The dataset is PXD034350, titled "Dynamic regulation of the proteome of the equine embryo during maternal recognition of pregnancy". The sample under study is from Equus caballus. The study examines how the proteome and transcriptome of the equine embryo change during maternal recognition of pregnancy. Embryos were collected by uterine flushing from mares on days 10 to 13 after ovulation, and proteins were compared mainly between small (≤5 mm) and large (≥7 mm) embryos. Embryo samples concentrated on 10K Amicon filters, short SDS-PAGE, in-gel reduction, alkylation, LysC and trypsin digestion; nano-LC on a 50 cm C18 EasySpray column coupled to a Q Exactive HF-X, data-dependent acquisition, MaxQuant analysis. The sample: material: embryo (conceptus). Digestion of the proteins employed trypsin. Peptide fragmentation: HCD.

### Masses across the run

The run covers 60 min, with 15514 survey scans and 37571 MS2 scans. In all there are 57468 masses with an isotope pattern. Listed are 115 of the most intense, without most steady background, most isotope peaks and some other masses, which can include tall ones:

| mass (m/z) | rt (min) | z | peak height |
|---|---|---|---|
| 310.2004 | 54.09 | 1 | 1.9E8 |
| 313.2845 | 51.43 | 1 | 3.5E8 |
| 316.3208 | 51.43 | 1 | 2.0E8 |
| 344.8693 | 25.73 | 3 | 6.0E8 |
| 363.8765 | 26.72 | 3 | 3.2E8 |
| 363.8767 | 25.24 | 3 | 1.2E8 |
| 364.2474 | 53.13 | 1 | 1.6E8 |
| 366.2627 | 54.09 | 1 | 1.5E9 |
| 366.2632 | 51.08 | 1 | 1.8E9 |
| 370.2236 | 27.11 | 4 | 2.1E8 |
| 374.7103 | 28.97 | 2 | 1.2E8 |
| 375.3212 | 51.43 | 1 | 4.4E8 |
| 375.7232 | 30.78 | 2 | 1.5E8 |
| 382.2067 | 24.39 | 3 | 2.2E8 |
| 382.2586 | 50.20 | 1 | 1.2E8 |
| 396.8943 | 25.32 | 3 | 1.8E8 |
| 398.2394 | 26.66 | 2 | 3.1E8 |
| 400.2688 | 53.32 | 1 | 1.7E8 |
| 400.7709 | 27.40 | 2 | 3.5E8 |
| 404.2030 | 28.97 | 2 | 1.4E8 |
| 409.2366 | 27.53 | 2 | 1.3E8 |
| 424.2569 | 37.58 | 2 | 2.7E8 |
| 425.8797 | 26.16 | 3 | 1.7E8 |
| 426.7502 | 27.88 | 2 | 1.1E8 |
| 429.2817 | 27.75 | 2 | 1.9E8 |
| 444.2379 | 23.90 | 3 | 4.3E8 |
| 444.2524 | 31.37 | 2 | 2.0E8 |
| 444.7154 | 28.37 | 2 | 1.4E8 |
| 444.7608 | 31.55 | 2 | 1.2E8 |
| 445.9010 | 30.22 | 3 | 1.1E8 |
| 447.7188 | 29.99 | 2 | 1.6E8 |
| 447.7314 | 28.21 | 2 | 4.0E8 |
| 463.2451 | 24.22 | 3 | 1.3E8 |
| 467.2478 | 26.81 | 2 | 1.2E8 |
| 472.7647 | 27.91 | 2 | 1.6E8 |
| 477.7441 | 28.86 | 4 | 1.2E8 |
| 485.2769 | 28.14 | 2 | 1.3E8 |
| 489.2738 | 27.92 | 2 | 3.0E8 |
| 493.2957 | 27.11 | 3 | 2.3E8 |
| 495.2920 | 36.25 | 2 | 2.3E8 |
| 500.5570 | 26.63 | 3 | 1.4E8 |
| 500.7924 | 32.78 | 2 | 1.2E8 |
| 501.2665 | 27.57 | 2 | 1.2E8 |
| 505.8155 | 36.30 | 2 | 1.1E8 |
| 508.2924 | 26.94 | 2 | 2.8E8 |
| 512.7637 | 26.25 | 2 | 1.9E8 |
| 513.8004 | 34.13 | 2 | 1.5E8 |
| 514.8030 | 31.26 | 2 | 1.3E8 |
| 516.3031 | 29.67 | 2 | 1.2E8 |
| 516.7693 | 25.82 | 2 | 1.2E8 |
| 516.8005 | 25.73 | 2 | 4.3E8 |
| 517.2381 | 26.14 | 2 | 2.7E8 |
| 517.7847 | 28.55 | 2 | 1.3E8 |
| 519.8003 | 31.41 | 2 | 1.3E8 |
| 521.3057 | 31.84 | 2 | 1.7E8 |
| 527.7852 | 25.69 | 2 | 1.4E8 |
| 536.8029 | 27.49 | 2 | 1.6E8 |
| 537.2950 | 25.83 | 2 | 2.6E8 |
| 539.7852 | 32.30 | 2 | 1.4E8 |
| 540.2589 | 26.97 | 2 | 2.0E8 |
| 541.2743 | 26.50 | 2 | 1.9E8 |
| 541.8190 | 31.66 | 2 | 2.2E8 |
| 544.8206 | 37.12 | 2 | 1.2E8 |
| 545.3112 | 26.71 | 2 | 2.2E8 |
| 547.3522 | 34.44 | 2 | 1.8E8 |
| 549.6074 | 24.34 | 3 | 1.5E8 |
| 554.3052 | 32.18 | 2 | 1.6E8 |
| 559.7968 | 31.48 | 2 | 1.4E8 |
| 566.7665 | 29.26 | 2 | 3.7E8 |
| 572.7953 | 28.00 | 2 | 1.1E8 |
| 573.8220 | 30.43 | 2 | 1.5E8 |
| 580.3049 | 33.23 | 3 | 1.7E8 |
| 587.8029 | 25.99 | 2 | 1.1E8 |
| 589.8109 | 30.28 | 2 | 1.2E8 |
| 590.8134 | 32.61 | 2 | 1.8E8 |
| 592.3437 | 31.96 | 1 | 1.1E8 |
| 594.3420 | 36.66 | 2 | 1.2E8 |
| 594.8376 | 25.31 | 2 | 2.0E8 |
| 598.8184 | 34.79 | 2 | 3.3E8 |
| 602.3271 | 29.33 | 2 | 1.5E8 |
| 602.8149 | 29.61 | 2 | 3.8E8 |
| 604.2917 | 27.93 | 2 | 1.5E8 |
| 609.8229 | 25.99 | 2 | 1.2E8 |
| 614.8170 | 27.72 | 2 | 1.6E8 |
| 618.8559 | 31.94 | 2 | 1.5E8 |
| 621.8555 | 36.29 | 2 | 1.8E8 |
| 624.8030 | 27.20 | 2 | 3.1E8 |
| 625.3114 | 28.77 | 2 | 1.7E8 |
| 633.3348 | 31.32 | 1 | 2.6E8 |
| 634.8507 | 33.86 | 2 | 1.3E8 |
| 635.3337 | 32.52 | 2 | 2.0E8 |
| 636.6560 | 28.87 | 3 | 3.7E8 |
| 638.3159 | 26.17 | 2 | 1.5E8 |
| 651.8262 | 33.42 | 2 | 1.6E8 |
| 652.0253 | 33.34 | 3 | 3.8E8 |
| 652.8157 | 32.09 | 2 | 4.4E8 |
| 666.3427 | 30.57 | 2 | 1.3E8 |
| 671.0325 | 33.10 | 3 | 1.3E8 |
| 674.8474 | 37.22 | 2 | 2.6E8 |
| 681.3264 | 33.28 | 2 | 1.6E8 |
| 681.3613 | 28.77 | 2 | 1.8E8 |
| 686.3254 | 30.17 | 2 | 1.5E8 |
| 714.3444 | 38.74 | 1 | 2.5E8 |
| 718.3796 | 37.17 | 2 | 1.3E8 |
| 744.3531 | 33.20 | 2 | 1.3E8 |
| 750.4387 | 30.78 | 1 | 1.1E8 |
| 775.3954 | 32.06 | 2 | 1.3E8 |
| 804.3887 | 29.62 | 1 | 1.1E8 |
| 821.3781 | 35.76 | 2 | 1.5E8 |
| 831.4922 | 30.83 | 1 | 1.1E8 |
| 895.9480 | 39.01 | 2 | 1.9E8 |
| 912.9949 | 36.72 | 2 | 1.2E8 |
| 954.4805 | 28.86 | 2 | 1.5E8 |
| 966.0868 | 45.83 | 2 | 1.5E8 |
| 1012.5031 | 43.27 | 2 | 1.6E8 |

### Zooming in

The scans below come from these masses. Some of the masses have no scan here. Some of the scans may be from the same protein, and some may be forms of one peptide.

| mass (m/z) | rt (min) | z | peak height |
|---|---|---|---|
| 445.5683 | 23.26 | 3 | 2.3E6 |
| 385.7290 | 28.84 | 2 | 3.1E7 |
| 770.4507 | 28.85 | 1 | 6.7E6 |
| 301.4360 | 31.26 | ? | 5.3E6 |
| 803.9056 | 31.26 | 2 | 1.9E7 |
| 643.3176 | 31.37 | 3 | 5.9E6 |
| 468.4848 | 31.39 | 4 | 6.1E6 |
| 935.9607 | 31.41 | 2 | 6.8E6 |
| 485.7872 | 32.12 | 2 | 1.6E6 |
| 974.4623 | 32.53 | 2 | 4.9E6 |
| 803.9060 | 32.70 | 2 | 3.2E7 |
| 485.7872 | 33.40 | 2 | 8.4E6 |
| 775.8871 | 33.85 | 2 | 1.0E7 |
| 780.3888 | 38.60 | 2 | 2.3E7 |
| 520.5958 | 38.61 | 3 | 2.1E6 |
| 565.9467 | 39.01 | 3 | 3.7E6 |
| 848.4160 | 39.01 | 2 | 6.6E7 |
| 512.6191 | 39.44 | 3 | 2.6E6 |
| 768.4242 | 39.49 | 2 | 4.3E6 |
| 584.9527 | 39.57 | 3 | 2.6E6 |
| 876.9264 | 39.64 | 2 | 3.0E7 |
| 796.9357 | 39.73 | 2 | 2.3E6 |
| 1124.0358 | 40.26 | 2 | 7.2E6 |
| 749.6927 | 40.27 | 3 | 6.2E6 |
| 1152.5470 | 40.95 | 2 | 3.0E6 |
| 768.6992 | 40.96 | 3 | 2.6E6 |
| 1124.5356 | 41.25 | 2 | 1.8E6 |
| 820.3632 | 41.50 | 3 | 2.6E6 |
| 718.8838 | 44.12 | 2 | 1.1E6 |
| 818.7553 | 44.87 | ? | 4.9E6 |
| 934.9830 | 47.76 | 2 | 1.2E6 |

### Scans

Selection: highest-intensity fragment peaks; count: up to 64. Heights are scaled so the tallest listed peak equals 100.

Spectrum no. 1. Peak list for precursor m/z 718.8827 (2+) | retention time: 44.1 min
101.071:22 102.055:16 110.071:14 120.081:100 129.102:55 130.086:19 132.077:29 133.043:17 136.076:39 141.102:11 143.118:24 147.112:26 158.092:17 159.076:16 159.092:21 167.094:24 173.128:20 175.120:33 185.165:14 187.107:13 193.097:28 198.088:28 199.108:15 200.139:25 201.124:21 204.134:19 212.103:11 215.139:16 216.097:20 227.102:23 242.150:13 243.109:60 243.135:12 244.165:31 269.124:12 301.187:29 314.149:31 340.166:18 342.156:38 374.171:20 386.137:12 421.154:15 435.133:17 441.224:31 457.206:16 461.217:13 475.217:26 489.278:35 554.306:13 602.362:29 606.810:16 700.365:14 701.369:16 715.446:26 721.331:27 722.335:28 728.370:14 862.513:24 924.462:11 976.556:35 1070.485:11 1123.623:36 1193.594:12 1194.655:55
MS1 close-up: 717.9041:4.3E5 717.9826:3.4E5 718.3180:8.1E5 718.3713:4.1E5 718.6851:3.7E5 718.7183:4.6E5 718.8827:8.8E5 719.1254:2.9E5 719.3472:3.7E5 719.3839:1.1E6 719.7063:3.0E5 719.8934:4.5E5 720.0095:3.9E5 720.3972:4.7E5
Suggested sequence: (+57.02)-GQAFNFLLSLNR (moderate)
Source protein: protein-glutamine gamma-glutamyltransferase (TGM3, F6YMM5), if the peptide is right
Fragment ions: 101.071 = imm Q, 120.081 = imm F, 158.092 = y1-NH3, 175.120 = y1, 243.109 = b2, 314.149 = b3, 461.217 = b4, 489.278 = y4, 602.362 = y5, 715.446 = y6, 722.335 = b6, 862.513 = y7, 976.556 = y8, 1123.623 = y9, 1194.655 = y10

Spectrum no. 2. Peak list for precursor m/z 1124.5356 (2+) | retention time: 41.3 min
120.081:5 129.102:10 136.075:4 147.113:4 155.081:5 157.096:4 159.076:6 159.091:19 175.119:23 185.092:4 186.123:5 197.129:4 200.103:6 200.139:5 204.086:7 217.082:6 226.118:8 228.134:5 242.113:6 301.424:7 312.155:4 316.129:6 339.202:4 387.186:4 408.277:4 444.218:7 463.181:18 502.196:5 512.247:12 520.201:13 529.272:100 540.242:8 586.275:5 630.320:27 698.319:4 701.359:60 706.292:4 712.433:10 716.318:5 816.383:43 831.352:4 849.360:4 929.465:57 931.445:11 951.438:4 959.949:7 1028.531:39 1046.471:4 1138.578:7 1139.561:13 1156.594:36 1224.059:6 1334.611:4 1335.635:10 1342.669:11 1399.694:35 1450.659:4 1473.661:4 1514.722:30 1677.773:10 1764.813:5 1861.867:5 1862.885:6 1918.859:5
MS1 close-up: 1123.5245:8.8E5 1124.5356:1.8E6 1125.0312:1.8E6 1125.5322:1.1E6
Suggested sequence: TDLGPSYN(+0.98)GWQVLDATPQER (high)
Source protein: protein-glutamine gamma-glutamyltransferase (TGM3, F6YMM5)
Fragment ions: 136.075 = imm Y, 155.081 = GP internal, 157.096 = PS-CO internal, 159.091 = imm W, 175.119 = y1, 185.092 = PS internal, 200.139 = QV-CO internal, 217.082 = b2, 226.118 = PQ internal, 228.134 = QV internal, 242.113 = GPS internal, 312.155 = b3-H2O, 387.186 = b4, 463.181 = PSYN(+0.98) internal, 512.247 = y4-NH3, 520.201 = PSYN(+0.98)G internal, 529.272 = y4, 630.320 = y5, 701.359 = y6, 716.318 = b7-H2O, 816.383 = y7, 831.352 = b8-H2O, 849.360 = b8, 929.465 = y8, 931.445 = y16(2+), 951.438 = y17-NH3(2+), 959.949 = y17(2+), 1028.531 = y9, 1138.578 = y10-H2O, 1139.561 = y10-NH3, 1156.594 = y10, 1342.669 = y11, 1399.694 = y12, 1514.722 = y13, 1677.773 = y14, 1764.813 = y15, 1861.867 = y16, 1862.885 = y16 iso1

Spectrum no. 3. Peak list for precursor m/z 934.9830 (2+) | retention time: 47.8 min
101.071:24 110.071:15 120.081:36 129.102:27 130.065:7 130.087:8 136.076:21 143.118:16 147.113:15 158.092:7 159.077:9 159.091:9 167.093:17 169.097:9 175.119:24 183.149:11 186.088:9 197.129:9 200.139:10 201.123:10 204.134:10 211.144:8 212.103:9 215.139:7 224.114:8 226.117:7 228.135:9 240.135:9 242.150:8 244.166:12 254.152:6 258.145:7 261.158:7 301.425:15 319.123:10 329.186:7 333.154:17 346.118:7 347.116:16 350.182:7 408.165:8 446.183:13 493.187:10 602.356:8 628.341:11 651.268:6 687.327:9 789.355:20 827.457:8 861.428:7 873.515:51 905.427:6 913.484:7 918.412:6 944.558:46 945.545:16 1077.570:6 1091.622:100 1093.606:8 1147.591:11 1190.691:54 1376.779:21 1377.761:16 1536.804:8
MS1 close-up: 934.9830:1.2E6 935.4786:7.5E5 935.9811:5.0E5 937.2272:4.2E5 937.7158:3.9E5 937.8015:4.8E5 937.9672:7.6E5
Suggested sequence: FGQC(+57.02)WVFAGTLNTVLR (high)
Source protein: protein-glutamine gamma-glutamyltransferase (TGM3, F6YMM5)
Fragment ions: 101.071 = imm Q, 120.081 = imm F, 158.092 = y1-NH3, 159.077 = GT internal, 159.091 = imm W, 175.119 = y1, 186.088 = GQ internal, 197.129 = TL-H2O internal, 200.139 = LN-CO internal, 201.123 = TV internal, 215.139 = TL internal, 228.135 = LN internal, 319.123 = C(+57.02)W-CO internal, 333.154 = b3, 346.118 = GQC(+57.02) internal, 347.116 = C(+57.02)W internal, 493.187 = b4, 602.356 = y5, 873.515 = y8, 944.558 = y9, 1091.622 = y10, 1190.691 = y11, 1376.779 = y12, 1536.804 = y13

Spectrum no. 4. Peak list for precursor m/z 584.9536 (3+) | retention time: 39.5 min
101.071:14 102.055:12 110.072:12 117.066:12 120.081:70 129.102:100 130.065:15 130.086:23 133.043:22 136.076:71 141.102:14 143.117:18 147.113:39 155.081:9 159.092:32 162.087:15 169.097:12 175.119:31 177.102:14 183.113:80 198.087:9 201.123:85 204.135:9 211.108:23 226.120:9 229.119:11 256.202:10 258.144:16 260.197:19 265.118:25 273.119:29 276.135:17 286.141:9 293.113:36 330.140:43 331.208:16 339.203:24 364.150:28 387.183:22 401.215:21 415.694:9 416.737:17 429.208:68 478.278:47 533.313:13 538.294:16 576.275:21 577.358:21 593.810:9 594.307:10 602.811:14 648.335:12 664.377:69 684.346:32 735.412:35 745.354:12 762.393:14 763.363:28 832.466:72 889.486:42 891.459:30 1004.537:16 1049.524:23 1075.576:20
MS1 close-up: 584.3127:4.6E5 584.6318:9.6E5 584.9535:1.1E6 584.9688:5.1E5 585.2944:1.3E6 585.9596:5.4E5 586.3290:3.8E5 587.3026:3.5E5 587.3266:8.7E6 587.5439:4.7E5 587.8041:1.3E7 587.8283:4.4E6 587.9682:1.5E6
Suggested sequence: (+57.02)-SQGVFQC(+57.02)GPASVFGVR (moderate)
Source protein: protein-glutamine gamma-glutamyltransferase (TGM3, F6YMM5), if the peptide is right
Fragment ions: 101.071 = imm Q, 117.066 = a1, 120.081 = imm F, 133.043 = imm C(cam), 175.119 = y1, 226.120 = GPA internal, 258.144 = ASV internal, 273.119 = b2, 330.140 = b3, 331.208 = y3, 401.215 = a4, 416.737 = y8(2+), 429.208 = b4, 478.278 = y4, 576.275 = b5, 664.377 = y6, 735.412 = y7, 832.466 = y8, 889.486 = y9, 1049.524 = y10

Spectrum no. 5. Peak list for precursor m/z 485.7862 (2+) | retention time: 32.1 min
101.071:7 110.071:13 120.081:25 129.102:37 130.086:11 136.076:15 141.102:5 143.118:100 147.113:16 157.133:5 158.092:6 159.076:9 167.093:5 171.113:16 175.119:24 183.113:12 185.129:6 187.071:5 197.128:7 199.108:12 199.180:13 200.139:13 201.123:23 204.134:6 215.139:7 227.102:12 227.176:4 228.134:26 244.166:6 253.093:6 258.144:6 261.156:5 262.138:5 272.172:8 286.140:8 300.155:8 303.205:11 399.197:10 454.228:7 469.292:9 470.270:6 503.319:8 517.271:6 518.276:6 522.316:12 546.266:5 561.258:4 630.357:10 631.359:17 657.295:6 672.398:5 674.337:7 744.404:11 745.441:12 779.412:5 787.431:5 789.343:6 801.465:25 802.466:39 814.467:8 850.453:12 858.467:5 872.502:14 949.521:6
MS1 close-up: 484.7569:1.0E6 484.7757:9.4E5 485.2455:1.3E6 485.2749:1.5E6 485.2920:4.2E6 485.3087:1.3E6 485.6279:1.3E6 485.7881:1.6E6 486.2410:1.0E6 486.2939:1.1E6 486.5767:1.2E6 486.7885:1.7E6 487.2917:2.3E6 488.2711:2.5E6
Suggested sequence: VAGILE(+57.02)VGR (moderate)
Source protein: protein-glutamine gamma-glutamyltransferase (TGM3, F6YMM5), if the peptide is right
Fragment ions: 143.118 = a2, 158.092 = y1-NH3, 171.113 = b2, 175.119 = y1, 200.139 = a3, 228.134 = b3, 517.271 = y4, 630.357 = y5

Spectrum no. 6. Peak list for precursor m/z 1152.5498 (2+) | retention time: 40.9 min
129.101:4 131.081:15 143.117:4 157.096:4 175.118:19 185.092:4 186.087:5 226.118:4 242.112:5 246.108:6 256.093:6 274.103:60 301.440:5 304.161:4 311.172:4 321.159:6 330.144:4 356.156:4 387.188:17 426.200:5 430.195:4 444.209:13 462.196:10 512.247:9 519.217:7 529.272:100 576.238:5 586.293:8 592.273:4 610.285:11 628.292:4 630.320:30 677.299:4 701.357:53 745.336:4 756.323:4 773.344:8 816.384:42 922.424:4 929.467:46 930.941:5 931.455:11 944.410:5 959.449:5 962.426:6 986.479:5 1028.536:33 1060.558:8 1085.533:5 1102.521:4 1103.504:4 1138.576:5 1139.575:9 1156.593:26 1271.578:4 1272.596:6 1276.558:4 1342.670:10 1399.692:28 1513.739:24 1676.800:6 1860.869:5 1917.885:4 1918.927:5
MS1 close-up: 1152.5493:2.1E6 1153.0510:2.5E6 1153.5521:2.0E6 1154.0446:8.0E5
Suggested sequence: TD(+57.02)LGPSYNGWQVLDATPQER (low); else (+57.02)-TDLGPSYNGWQVLDATPQER (very low)
Source protein: protein-glutamine gamma-glutamyltransferase (TGM3, F6YMM5), if the peptide is right
Fragment ions, taking the likeliest candidate: 157.096 = PS-CO internal, 175.118 = y1, 185.092 = PS internal, 226.118 = PQ internal, 242.112 = GPS internal, 246.108 = a2, 256.093 = b2-H2O, 274.103 = b2, 304.161 = y2, 387.188 = b3, 426.200 = b4-H2O, 444.209 = b4, 462.196 = PSYN internal, 512.247 = y4-NH3, 519.217 = PSYNG internal, 529.272 = y4, 610.285 = b6-H2O, 628.292 = b6, 630.320 = y5, 701.357 = y6, 773.344 = b7-H2O, 816.384 = y7, 922.424 = y16-NH3(2+), 929.467 = y8, 930.941 = y16(2+), 944.410 = b9-H2O, 959.449 = y17(2+), 962.426 = b9, 1028.536 = y9, 1138.576 = y10-H2O, 1139.575 = y10-NH3, 1156.593 = y10, 1276.558 = b11, 1342.670 = y11, 1399.692 = y12, 1513.739 = y13, 1676.800 = y14, 1860.869 = y16

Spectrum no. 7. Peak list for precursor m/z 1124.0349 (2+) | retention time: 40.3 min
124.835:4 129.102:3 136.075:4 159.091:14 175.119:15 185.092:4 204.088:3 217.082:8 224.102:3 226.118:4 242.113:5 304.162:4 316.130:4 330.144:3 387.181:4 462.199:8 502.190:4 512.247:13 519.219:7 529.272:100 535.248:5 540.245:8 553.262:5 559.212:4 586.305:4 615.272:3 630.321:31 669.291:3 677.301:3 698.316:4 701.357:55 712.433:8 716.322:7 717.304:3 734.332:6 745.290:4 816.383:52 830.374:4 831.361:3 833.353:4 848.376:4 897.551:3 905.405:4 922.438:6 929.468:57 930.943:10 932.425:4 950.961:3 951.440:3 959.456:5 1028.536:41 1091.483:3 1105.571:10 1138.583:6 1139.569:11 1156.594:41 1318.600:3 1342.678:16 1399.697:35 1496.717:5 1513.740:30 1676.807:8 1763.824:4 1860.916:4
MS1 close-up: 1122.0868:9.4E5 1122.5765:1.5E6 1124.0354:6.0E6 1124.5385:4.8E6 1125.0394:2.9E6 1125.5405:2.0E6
Against scan 2, this peptide measures about 1.00 Da lighter. Recurring here: that scan's y5, y6, y7, y8, y9, y10, y11 and y12. Shifted by that mass, divided by the ion's charge: that scan's b8 to 848.376, y13 to 1513.740, y14 to 1676.807, y15 to 1763.824, y16(2+) to 930.943.
Suggested sequence: TDLGPSYNGWQVLDATPQER (very high)
Source protein: protein-glutamine gamma-glutamyltransferase (TGM3, F6YMM5)
Fragment ions: 136.075 = imm Y, 159.091 = imm W, 175.119 = y1, 185.092 = PS internal, 217.082 = b2, 224.102 = GPS-H2O internal, 226.118 = PQ internal, 242.113 = GPS internal, 304.162 = y2, 462.199 = PSYN internal, 512.247 = y4-NH3, 519.219 = PSYNG internal, 529.272 = y4, 553.262 = b6-H2O, 630.321 = y5, 701.357 = y6, 716.322 = b7-H2O, 734.332 = b7, 816.383 = y7, 830.374 = b8-H2O, 848.376 = b8, 905.405 = b9, 922.438 = y16-NH3(2+), 929.468 = y8, 930.943 = y16(2+), 959.456 = y17(2+), 1028.536 = y9, 1091.483 = b10, 1138.583 = y10-H2O, 1139.569 = y10-NH3, 1156.594 = y10, 1318.600 = b12, 1342.678 = y11, 1399.697 = y12, 1496.717 = y13-NH3, 1513.740 = y13, 1676.807 = y14, 1763.824 = y15

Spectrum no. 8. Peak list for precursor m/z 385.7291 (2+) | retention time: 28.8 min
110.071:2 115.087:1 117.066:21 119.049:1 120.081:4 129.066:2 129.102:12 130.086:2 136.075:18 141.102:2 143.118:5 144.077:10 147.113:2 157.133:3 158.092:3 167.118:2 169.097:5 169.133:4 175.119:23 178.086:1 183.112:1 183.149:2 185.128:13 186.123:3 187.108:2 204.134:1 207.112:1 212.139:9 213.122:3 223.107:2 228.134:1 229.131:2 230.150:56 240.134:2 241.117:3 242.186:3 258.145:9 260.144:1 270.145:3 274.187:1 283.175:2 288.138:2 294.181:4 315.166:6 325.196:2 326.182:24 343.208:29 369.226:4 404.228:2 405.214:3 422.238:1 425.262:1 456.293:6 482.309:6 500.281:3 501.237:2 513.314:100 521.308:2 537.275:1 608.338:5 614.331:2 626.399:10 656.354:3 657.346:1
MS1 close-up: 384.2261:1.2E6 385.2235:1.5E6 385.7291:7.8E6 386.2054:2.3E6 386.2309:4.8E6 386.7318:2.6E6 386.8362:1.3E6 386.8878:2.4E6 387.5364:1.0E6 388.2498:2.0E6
Suggested sequence: (+57.02)-SLGIPAR (high)
Source protein: protein-glutamine gamma-glutamyltransferase (TGM3, F6YMM5)
Fragment ions: 117.066 = a1, 141.102 = PA-CO internal, 158.092 = y1-NH3, 169.097 = PA internal, 175.119 = y1, 229.131 = y2-NH3, 230.150 = a2, 240.134 = b2-H2O, 258.145 = b2, 315.166 = b3, 325.196 = y3-H2O, 326.182 = y3-NH3, 343.208 = y3, 456.293 = y4, 513.314 = y5, 626.399 = y6

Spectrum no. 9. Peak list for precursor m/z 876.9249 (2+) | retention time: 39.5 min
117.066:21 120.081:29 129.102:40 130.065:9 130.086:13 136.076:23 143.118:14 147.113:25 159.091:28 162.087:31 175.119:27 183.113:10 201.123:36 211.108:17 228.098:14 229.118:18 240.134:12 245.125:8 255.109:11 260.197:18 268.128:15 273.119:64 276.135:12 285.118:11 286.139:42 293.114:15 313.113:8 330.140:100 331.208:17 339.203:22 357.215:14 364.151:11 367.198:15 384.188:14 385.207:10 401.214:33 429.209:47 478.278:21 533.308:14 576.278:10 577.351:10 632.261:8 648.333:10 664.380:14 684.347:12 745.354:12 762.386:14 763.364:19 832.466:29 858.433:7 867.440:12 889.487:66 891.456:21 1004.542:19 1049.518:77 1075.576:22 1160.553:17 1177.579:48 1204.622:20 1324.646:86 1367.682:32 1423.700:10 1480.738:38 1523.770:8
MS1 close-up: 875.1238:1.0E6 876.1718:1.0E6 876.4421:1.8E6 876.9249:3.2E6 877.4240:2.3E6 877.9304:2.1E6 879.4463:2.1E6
Suggested sequence: (+57.02)-SQGVFQC(+57.02)GPASVFGVR (moderate)
Source protein: protein-glutamine gamma-glutamyltransferase (TGM3, F6YMM5), if the peptide is right
Fragment ions: 117.066 = a1, 120.081 = imm F, 175.119 = y1, 245.125 = a2, 255.109 = b2-H2O, 273.119 = b2, 276.135 = FQ internal, 313.113 = b3-NH3, 330.140 = b3, 331.208 = y3, 401.214 = a4, 429.209 = b4, 478.278 = y4, 576.278 = b5, 577.351 = y5, 664.380 = y6, 832.466 = y8, 889.487 = y9, 1049.518 = y10, 1160.553 = y11-NH3, 1177.579 = y11, 1324.646 = y12, 1480.738 = y14

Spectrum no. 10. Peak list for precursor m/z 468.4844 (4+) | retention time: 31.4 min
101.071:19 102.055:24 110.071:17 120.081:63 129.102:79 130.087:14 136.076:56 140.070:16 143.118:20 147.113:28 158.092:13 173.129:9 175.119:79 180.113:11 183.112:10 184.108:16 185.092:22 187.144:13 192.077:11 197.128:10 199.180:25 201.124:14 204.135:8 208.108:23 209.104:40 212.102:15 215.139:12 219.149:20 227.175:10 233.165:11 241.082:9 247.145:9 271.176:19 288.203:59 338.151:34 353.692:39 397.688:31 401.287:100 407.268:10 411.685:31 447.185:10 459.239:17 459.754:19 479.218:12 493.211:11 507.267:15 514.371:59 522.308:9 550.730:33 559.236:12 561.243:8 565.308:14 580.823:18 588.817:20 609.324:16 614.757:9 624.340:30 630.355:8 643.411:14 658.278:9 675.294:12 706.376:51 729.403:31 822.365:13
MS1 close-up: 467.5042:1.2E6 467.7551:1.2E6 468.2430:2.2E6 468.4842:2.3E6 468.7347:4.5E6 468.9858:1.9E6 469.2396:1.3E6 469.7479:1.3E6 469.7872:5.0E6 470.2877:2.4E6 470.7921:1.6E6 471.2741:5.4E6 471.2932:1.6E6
Suggested sequence: AHNTHNFYDQELILR (very high)
Source protein: protein-glutamine gamma-glutamyltransferase (TGM3, F6YMM5)
Fragment ions: 101.071 = imm Q, 102.055 = imm E, 110.071 = imm H, 120.081 = imm F, 136.076 = imm Y, 158.092 = y1-NH3, 175.119 = y1, 199.180 = LI-CO internal, 209.104 = b2, 227.175 = LI internal, 271.176 = y2-NH3, 288.203 = y2, 338.151 = b6(2+), 401.287 = y3, 411.685 = b7(2+), 514.371 = y4, 550.730 = b9(2+), 614.757 = b10(2+), 643.411 = y5, 675.294 = b6, 822.365 = b7

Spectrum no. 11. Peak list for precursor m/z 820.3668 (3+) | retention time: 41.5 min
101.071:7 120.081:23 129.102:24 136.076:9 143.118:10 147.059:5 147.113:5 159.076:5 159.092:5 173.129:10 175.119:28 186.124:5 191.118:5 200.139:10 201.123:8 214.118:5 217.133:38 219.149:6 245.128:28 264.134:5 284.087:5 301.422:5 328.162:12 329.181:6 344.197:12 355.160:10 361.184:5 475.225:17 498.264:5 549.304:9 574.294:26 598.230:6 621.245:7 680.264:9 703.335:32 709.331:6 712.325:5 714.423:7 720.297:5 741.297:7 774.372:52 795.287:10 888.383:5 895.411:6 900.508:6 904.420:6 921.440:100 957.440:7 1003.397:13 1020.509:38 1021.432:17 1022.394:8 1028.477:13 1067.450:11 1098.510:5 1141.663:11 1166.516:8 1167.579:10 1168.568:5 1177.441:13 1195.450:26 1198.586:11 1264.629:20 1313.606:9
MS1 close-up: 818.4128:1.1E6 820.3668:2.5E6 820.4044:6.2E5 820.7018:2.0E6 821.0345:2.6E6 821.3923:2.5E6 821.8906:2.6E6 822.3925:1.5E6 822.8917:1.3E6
Suggested sequence: unknown

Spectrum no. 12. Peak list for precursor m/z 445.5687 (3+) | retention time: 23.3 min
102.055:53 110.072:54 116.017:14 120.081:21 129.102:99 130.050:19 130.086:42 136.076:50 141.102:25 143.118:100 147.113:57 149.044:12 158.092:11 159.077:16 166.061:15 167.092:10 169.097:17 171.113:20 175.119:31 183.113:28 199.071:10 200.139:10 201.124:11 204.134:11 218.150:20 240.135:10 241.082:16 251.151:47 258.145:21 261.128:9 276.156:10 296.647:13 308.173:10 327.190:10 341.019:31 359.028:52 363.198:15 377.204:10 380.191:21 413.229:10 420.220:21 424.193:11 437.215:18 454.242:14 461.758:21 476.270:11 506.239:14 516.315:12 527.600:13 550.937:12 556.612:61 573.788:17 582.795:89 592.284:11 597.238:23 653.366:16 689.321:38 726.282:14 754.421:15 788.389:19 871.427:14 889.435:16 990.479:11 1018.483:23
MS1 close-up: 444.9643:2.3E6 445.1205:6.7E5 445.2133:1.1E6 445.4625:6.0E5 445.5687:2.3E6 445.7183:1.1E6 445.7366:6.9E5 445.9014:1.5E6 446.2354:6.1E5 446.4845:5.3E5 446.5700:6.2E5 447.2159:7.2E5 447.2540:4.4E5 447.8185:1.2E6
Suggested sequence: AVGSSSRVDVTEK (high)
Source protein: protein-glutamine gamma-glutamyltransferase (TGM3, F6YMM5)
Fragment ions: 102.055 = imm E, 129.102 = y1-H2O, 130.086 = y1-NH3, 143.118 = a2, 147.113 = y1, 171.113 = b2, 200.139 = a3, 258.145 = y2-H2O, 276.156 = y2, 377.204 = y3, 476.270 = y4, 573.788 = y11-H2O(2+), 582.795 = y11(2+)
Further peaks fit a co-eluting peptide: IHEGC(+57.02)EEPATHNALAK, 4+, precursor 444.96. Ions: 218.150 = y2, 251.151 = b2, 380.191 = b3, 437.215 = b4, 516.315 = y5, 726.282 = b6, 754.421 = y7

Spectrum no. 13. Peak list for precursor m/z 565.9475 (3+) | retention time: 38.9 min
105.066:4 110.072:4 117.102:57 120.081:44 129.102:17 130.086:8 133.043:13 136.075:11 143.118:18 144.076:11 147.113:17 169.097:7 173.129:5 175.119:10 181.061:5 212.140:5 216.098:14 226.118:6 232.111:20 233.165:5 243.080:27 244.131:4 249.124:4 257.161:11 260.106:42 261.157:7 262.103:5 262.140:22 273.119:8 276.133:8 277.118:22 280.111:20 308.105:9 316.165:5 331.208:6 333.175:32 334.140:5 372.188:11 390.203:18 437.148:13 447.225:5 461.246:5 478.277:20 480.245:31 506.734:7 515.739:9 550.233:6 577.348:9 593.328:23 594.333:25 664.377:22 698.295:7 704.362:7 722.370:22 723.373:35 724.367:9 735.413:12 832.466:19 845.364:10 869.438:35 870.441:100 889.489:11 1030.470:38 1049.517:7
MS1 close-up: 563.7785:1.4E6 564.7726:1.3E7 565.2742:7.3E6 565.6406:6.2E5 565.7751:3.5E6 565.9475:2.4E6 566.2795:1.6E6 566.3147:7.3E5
Suggested sequence: SQGVFQC(+57.02)GPASVFGVR (very high)
Source protein: protein-glutamine gamma-glutamyltransferase (TGM3, F6YMM5)
Fragment ions: 120.081 = imm F, 133.043 = imm C(cam), 175.119 = y1, 216.098 = b2, 226.118 = GPA internal, 257.161 = y2-NH3, 273.119 = b3, 331.208 = y3, 372.188 = b4, 461.246 = y4-NH3, 478.277 = y4, 577.348 = y5, 664.377 = y6, 735.413 = y7, 832.466 = y8, 889.489 = y9, 1049.517 = y10
Further peaks fit a co-eluting peptide: VC(+57.02)FELFADK, 2+, precursor 564.77. Ions: 147.113 = y1, 260.106 = b2, 262.140 = y2, 333.175 = y3, 480.245 = y4, 593.328 = y5, 722.370 = y6, 869.438 = y7

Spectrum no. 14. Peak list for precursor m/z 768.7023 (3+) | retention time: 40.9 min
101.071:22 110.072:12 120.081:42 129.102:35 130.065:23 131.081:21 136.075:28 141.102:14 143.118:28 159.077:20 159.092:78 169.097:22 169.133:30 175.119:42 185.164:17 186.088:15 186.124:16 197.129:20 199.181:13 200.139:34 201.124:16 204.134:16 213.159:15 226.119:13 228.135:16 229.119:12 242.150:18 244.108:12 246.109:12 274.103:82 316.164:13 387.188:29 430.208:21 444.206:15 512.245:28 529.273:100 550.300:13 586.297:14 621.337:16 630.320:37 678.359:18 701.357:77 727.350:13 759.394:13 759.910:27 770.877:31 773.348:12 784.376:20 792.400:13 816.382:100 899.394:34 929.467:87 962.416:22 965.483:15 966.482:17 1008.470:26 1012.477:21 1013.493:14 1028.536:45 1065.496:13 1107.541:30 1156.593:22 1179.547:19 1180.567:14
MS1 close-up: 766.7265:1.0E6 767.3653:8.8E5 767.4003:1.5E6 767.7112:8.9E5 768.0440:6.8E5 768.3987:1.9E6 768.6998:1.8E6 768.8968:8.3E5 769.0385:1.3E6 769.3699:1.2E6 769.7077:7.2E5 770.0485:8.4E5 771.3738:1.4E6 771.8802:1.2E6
Compared with scan 7, the neutral mass is about 57.03 Da heavier. Shared peaks include scan 7's y1, y4, y5, y6, y7, y8, y9 and y10. Shifted by that mass: scan 7's b9 to 962.416.
Suggested sequence: (+57.02)-TDLGPSYNGWQVLDATPQER (moderate); else TD(+57.02)LGPSYNGWQVLDATPQER (very low)
Source protein: protein-glutamine gamma-glutamyltransferase (TGM3, F6YMM5)
Fragment ions, taking the likeliest candidate: 101.071 = imm Q, 131.081 = a1, 136.075 = imm Y, 159.077 = b1, 159.092 = imm W, 175.119 = y1, 185.164 = VL-CO internal, 200.139 = QV-CO internal, 201.124 = DL-CO internal, 213.159 = VL internal, 226.119 = PQ internal, 228.135 = QV internal, 229.119 = DL internal, 244.108 = GW internal, 246.109 = a2, 274.103 = b2, 387.188 = b3, 444.206 = b4, 512.245 = y4-NH3, 529.273 = y4, 630.320 = y5, 701.357 = y6, 773.348 = b7-H2O, 816.382 = y7, 929.467 = y8, 962.416 = b9, 1028.536 = y9, 1156.593 = y10

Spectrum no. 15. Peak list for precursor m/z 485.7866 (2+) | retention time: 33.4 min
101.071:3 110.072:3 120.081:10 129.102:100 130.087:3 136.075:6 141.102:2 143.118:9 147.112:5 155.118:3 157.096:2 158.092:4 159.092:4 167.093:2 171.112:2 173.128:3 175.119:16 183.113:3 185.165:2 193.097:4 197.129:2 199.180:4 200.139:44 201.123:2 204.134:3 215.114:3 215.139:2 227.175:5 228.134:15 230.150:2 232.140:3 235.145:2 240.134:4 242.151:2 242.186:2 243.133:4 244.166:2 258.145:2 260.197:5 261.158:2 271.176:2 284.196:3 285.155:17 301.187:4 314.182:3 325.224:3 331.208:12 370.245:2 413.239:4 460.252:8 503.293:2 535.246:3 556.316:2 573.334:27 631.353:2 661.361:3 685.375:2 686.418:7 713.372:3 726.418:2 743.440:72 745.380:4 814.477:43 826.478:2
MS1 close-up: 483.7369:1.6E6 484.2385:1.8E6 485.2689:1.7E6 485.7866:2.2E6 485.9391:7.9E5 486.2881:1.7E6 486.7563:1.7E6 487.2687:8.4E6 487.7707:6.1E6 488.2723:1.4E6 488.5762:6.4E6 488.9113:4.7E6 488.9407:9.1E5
Suggested sequence: (+57.02)-VAGILEVGR (high)
Source protein: protein-glutamine gamma-glutamyltransferase (TGM3, F6YMM5)
Fragment ions: 129.102 = a1, 143.118 = GI-CO internal, 157.096 = b1, 158.092 = y1-NH3, 171.112 = GI internal, 175.119 = y1, 199.180 = IL-CO internal, 200.139 = a2, 215.114 = y2-NH3, 215.139 = LE-CO internal, 227.175 = IL internal, 228.134 = b2, 232.140 = y2, 242.151 = AGI internal, 243.133 = LE internal, 284.196 = GIL internal, 285.155 = b3, 314.182 = y3-NH3, 331.208 = y3, 413.239 = GILE internal, 460.252 = y4, 573.334 = y5, 686.418 = y6, 726.418 = y7-NH3, 743.440 = y7, 814.477 = y8

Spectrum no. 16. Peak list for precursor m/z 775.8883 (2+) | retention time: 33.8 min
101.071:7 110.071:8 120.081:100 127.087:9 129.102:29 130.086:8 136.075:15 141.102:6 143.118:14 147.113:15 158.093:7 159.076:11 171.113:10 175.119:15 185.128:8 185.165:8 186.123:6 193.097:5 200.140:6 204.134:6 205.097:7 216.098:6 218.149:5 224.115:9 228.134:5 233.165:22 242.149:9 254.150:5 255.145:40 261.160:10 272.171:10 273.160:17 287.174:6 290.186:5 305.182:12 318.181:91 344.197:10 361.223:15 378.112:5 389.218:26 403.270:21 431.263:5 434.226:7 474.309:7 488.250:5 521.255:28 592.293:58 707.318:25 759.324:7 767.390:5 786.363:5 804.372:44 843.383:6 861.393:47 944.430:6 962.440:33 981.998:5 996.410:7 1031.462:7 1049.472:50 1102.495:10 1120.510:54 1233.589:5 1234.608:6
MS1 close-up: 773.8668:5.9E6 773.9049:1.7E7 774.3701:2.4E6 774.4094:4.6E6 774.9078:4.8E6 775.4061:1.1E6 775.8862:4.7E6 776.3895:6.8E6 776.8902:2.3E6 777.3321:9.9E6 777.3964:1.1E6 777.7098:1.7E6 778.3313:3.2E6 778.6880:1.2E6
Suggested sequence: LGFIASTGPN(+0.98)ASESAK (very high)
Source protein: protein-glutamine gamma-glutamyltransferase (TGM3, F6YMM5)
Fragment ions: 120.081 = imm F, 129.102 = y1-H2O, 130.086 = y1-NH3, 143.118 = a2, 147.113 = y1, 159.076 = AS internal, 171.113 = b2, 185.128 = IA internal, 200.140 = y2-H2O, 205.097 = GF internal, 218.149 = y2, 233.165 = FI-CO internal, 261.160 = FI internal, 287.174 = y3-H2O, 290.186 = a3, 305.182 = y3, 318.181 = b3, 389.218 = GFIA internal, 403.270 = a4, 431.263 = b4, 434.226 = y4, 521.255 = y5, 592.293 = y6, 707.318 = y7, 786.363 = y8-H2O, 804.372 = y8, 843.383 = y9-H2O, 861.393 = y9, 944.430 = y10-H2O, 962.440 = y10, 1031.462 = y11-H2O, 1049.472 = y11, 1102.495 = y12-H2O, 1120.510 = y12, 1233.589 = y13

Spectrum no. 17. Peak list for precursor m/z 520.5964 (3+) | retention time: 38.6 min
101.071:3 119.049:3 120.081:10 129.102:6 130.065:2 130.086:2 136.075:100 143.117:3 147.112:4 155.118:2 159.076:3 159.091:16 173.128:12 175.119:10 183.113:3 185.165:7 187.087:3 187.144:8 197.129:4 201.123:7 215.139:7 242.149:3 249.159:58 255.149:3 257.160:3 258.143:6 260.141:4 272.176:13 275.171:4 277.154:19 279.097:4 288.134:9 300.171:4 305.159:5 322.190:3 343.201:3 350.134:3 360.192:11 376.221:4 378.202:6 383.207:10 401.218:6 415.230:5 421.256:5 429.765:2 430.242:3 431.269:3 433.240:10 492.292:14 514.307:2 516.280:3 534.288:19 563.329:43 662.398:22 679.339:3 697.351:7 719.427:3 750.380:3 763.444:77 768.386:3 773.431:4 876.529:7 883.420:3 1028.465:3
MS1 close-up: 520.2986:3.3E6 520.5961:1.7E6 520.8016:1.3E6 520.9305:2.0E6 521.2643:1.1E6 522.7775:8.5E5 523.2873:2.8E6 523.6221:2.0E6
Suggested sequence: ITWIYDAYTGTQK (very high)
Source protein: protein-glutamine gamma-glutamyltransferase (TGM3, F6YMM5)
Fragment ions: 101.071 = imm Q, 129.102 = y1-H2O, 130.086 = y1-NH3, 136.075 = imm Y, 147.112 = y1, 159.091 = imm W, 187.144 = a2, 197.129 = b2-H2O, 215.139 = b2, 257.160 = y2-H2O, 258.143 = y2-NH3, 275.171 = y2, 350.134 = YDA internal, 376.221 = y3, 383.207 = b3-H2O, 401.218 = b3, 415.230 = y4-H2O, 433.240 = y4, 514.307 = b4, 516.280 = y5-H2O, 534.288 = y5, 679.339 = y6-H2O, 697.351 = y6, 750.380 = y7-H2O, 768.386 = y7, 883.420 = y8, 1028.465 = y9-H2O
Further peaks fit a co-eluting peptide: YLTVAAVFR, 2+, precursor 520.30. Ions: 175.119 = y1, 277.154 = b2, 322.190 = y2, 378.202 = b3, 421.256 = y3, 492.292 = y4, 563.329 = y5, 662.398 = y6, 763.444 = y7, 876.529 = y8

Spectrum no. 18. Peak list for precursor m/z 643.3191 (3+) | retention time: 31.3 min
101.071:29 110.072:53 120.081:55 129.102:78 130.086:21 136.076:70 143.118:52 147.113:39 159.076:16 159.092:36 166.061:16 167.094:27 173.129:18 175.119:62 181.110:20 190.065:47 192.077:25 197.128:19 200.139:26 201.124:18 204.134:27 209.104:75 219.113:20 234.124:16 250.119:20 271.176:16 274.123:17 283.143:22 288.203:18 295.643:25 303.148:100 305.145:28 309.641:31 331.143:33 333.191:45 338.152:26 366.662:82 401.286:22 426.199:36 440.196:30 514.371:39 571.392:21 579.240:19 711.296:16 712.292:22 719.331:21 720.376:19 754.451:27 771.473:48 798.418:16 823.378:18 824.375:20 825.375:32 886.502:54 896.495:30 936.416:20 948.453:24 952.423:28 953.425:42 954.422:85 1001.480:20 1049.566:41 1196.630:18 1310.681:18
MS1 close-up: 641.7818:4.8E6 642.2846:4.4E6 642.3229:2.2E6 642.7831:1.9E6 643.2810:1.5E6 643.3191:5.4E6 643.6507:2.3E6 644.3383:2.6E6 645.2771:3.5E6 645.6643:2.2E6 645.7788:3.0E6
Compared with scan 10, this peptide measures about 57.03 Da heavier. Shared peaks include that scan's b2, y1, y2, y3 and y4. Shifted by that mass, divided by the ion's charge: scan 10's b6(2+) to 366.662, b7(2+) to 440.196, b9(2+) to 579.240.
Suggested sequence: AHNTH(+57.02)NFYDQELILR (moderate)
Source protein: protein-glutamine gamma-glutamyltransferase (TGM3, F6YMM5), if the peptide is right
Fragment ions: 101.071 = imm Q, 110.072 = imm H, 120.081 = imm F, 136.076 = imm Y, 175.119 = y1, 181.110 = a2, 209.104 = b2, 271.176 = y2-NH3, 288.203 = y2, 309.641 = b5(2+), 366.662 = b6(2+), 401.286 = y3, 440.196 = b7(2+), 514.371 = y4, 579.240 = b9(2+), 754.451 = y6-NH3, 771.473 = y6, 886.502 = y7, 1049.566 = y8, 1196.630 = y9, 1310.681 = y10

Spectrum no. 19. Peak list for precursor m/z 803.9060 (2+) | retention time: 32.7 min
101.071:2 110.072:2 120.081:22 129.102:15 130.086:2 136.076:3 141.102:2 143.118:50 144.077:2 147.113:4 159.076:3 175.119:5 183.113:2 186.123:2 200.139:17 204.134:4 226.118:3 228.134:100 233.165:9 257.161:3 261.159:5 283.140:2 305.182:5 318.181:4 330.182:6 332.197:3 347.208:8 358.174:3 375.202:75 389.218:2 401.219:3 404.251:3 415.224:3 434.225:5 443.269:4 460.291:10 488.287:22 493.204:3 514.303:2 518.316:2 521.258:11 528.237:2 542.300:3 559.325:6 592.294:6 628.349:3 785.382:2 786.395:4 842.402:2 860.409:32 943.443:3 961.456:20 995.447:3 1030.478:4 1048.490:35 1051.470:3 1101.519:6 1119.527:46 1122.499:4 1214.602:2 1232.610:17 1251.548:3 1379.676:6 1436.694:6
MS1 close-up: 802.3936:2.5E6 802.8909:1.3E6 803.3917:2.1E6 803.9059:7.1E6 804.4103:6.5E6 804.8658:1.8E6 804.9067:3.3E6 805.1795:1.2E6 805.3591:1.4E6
Relative to scan 16, this peptide measures about 56.04 Da heavier. The peaks in common include scan 16's y1, y3, y4, y5 and y6. Shifted by that mass: scan 16's y8 to 860.409 (y9 here).
Suggested sequence: (+57.02)-LGFIASTGPNASESAK (high)
Source protein: protein-glutamine gamma-glutamyltransferase (TGM3, F6YMM5)
Fragment ions: 120.081 = imm F, 129.102 = y1-H2O, 130.086 = y1-NH3, 143.118 = a1, 147.113 = y1, 159.076 = AS internal, 200.139 = a2, 228.134 = b2, 233.165 = FI-CO internal, 261.159 = FI internal, 283.140 = PNA internal, 305.182 = y3, 318.181 = GFI internal, 332.197 = FIA internal, 347.208 = a3, 375.202 = b3, 389.218 = GFIA internal, 434.225 = y4, 460.291 = a4, 488.287 = b4, 521.258 = y5, 559.325 = b5, 592.294 = y6, 628.349 = b6-H2O, 785.382 = y8-H2O, 842.402 = y9-H2O, 860.409 = y9, 943.443 = y10-H2O, 961.456 = y10, 1030.478 = y11-H2O, 1048.490 = y11, 1101.519 = y12-H2O, 1119.527 = y12, 1214.602 = y13-H2O, 1232.610 = y13, 1379.676 = y14, 1436.694 = y15

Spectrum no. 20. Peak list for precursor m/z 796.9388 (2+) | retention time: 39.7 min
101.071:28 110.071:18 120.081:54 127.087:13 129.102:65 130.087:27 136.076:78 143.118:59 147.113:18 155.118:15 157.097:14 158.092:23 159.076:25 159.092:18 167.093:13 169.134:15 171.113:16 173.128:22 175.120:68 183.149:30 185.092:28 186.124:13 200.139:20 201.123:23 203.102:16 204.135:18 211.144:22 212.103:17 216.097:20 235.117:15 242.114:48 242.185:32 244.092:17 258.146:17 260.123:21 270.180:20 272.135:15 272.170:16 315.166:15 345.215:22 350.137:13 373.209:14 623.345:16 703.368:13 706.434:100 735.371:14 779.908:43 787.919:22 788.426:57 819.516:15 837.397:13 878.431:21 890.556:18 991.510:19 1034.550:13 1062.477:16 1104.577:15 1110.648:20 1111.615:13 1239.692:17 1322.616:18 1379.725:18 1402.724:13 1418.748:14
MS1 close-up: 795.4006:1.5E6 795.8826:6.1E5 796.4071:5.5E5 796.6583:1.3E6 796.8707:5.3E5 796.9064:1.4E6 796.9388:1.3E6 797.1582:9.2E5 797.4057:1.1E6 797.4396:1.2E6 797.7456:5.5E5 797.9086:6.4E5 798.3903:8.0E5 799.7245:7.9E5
Suggested sequence: unknown

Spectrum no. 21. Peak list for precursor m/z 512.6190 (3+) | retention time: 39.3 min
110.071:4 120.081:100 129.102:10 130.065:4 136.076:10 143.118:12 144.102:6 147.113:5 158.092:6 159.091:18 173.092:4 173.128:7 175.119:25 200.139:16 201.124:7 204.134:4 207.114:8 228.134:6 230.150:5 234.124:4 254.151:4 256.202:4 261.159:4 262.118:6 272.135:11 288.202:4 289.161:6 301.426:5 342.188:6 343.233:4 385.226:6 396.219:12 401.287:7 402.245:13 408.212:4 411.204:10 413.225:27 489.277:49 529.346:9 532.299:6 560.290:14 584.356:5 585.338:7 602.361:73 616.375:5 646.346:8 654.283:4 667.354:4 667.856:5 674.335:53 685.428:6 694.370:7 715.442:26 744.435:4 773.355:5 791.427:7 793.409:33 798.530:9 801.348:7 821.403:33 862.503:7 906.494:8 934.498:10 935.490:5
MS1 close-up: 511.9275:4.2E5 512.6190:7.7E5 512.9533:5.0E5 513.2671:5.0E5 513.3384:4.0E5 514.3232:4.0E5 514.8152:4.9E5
Suggested sequence: RGQAFNFLLSLNR (very high)
Source protein: protein-glutamine gamma-glutamyltransferase (TGM3, F6YMM5)
Fragment ions: 120.081 = imm F, 158.092 = y1-NH3, 173.128 = LS-CO internal, 175.119 = y1, 200.139 = LN-CO internal, 201.124 = LS internal, 207.114 = b4(2+), 228.134 = LN internal, 234.124 = FN-CO internal, 261.159 = FL internal, 262.118 = FN internal, 272.135 = y2-NH3, 289.161 = y2, 342.188 = b3, 402.245 = y3, 411.204 = b7(2+), 413.225 = b4, 489.277 = y4, 532.299 = a5, 560.290 = b5, 584.356 = y5-H2O, 585.338 = y5-NH3, 602.361 = y5, 674.335 = b6, 715.442 = y6, 793.409 = a7, 821.403 = b7, 862.503 = y7

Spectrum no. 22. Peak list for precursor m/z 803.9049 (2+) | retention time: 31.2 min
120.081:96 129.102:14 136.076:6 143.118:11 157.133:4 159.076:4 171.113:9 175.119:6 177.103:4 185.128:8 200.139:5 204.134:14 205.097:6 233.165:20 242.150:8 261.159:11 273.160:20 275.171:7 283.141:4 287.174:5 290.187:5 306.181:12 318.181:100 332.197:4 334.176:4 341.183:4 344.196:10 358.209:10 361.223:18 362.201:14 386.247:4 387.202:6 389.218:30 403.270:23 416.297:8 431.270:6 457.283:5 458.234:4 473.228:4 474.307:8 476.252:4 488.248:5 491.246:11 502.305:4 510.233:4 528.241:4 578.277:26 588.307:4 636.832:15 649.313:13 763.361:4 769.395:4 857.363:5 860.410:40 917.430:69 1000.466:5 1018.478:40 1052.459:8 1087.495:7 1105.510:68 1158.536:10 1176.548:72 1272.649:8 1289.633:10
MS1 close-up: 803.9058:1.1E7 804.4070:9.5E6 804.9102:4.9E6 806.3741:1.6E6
Suggested sequence: none found

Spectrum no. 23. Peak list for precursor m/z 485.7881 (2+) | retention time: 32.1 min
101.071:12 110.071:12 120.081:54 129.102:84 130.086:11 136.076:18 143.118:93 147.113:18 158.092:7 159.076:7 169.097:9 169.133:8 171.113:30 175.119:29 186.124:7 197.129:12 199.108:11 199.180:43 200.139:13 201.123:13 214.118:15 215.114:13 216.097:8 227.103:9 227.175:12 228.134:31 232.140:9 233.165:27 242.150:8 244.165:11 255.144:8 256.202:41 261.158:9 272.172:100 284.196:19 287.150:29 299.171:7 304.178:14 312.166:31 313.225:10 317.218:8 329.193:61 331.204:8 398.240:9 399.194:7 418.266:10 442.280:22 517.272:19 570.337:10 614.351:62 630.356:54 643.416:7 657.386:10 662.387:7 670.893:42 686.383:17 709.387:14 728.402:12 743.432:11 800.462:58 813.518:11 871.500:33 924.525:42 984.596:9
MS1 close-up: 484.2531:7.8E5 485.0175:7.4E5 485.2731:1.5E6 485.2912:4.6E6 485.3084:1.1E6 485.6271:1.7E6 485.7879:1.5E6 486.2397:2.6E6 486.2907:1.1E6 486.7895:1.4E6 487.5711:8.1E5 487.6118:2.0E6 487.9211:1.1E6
Same precursor as scan 15. A modification may sit on another residue here, which would move the fragments between the two sites. The peaks in common include that scan's y1, y2 and y3.
Suggested sequence: VAGILE(+57.02)VGR (high)
Source protein: protein-glutamine gamma-glutamyltransferase (TGM3, F6YMM5)
Fragment ions: 143.118 = a2, 158.092 = y1-NH3, 171.113 = b2, 175.119 = y1, 200.139 = a3, 215.114 = y2-NH3, 228.134 = b3, 232.140 = y2, 242.150 = AGI internal, 284.196 = GIL internal, 331.204 = y3, 517.272 = y4, 630.356 = y5, 800.462 = y7, 871.500 = y8

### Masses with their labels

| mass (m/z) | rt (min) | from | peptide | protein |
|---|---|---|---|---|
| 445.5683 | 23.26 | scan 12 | AVGSSSRVDVTEK | TGM3 |
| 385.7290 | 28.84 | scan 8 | (+57.02)-SLGIPAR | TGM3 |
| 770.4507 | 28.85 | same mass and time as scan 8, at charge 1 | (+57.02)-SLGIPAR | TGM3 |
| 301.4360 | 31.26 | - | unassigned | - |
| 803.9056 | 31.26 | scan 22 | unassigned | - |
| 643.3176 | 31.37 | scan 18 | AHNTH(+57.02)NFYDQELILR (uncertain) | TGM3, if the peptide is right |
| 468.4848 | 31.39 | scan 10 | AHNTHNFYDQELILR | TGM3 |
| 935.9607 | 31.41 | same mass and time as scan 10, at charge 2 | AHNTHNFYDQELILR | TGM3 |
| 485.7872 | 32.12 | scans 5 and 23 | VAGILE(+57.02)VGR | TGM3 |
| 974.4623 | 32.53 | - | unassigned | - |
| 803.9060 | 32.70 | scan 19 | (+57.02)-LGFIASTGPNASESAK | TGM3 |
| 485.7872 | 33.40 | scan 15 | (+57.02)-VAGILEVGR | TGM3 |
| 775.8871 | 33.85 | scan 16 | LGFIASTGPN(+0.98)ASESAK | TGM3 |
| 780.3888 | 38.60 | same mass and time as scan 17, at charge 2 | ITWIYDAYTGTQK | TGM3 |
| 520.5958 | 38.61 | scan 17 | ITWIYDAYTGTQK | TGM3 |
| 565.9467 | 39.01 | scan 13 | SQGVFQC(+57.02)GPASVFGVR | TGM3 |
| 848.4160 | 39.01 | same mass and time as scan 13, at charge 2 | SQGVFQC(+57.02)GPASVFGVR | TGM3 |
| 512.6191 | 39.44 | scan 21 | RGQAFNFLLSLNR | TGM3 |
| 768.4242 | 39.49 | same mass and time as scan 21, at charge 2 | RGQAFNFLLSLNR | TGM3 |
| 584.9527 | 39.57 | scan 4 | (+57.02)-SQGVFQC(+57.02)GPASVFGVR (uncertain) | TGM3, if the peptide is right |
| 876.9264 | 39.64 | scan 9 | (+57.02)-SQGVFQC(+57.02)GPASVFGVR (uncertain) | TGM3, if the peptide is right |
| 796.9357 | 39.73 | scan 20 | unassigned | - |
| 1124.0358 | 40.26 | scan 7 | TDLGPSYNGWQVLDATPQER | TGM3 |
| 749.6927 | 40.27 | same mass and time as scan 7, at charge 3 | TDLGPSYNGWQVLDATPQER | TGM3 |
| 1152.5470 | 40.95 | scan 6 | TD(+57.02)LGPSYNGWQVLDATPQER (only a guess) | TGM3, if the peptide is right |
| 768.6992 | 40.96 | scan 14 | (+57.02)-TDLGPSYNGWQVLDATPQER (site uncertain) | TGM3 |
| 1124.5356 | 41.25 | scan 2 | TDLGPSYN(+0.98)GWQVLDATPQER | TGM3 |
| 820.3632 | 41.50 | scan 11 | unassigned | - |
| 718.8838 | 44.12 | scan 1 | (+57.02)-GQAFNFLLSLNR (uncertain) | TGM3, if the peptide is right |
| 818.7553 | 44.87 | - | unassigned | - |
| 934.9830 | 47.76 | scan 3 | FGQC(+57.02)WVFAGTLNTVLR | TGM3 |

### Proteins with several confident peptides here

- Scans 2, 3, 7, 8, 10, 12, 13, 14, 15, 16, 17, 19, 21 and 23: 10 peptides of protein-glutamine gamma-glutamyltransferase (TGM3, F6YMM5). These scans cover residues 19-46, 54-69, 271-293, 342-377, 399-411, 428-440 and 490-498 of its 694 residues. Scans 1, 4, 5, 6, 9 and 18 may belong here too.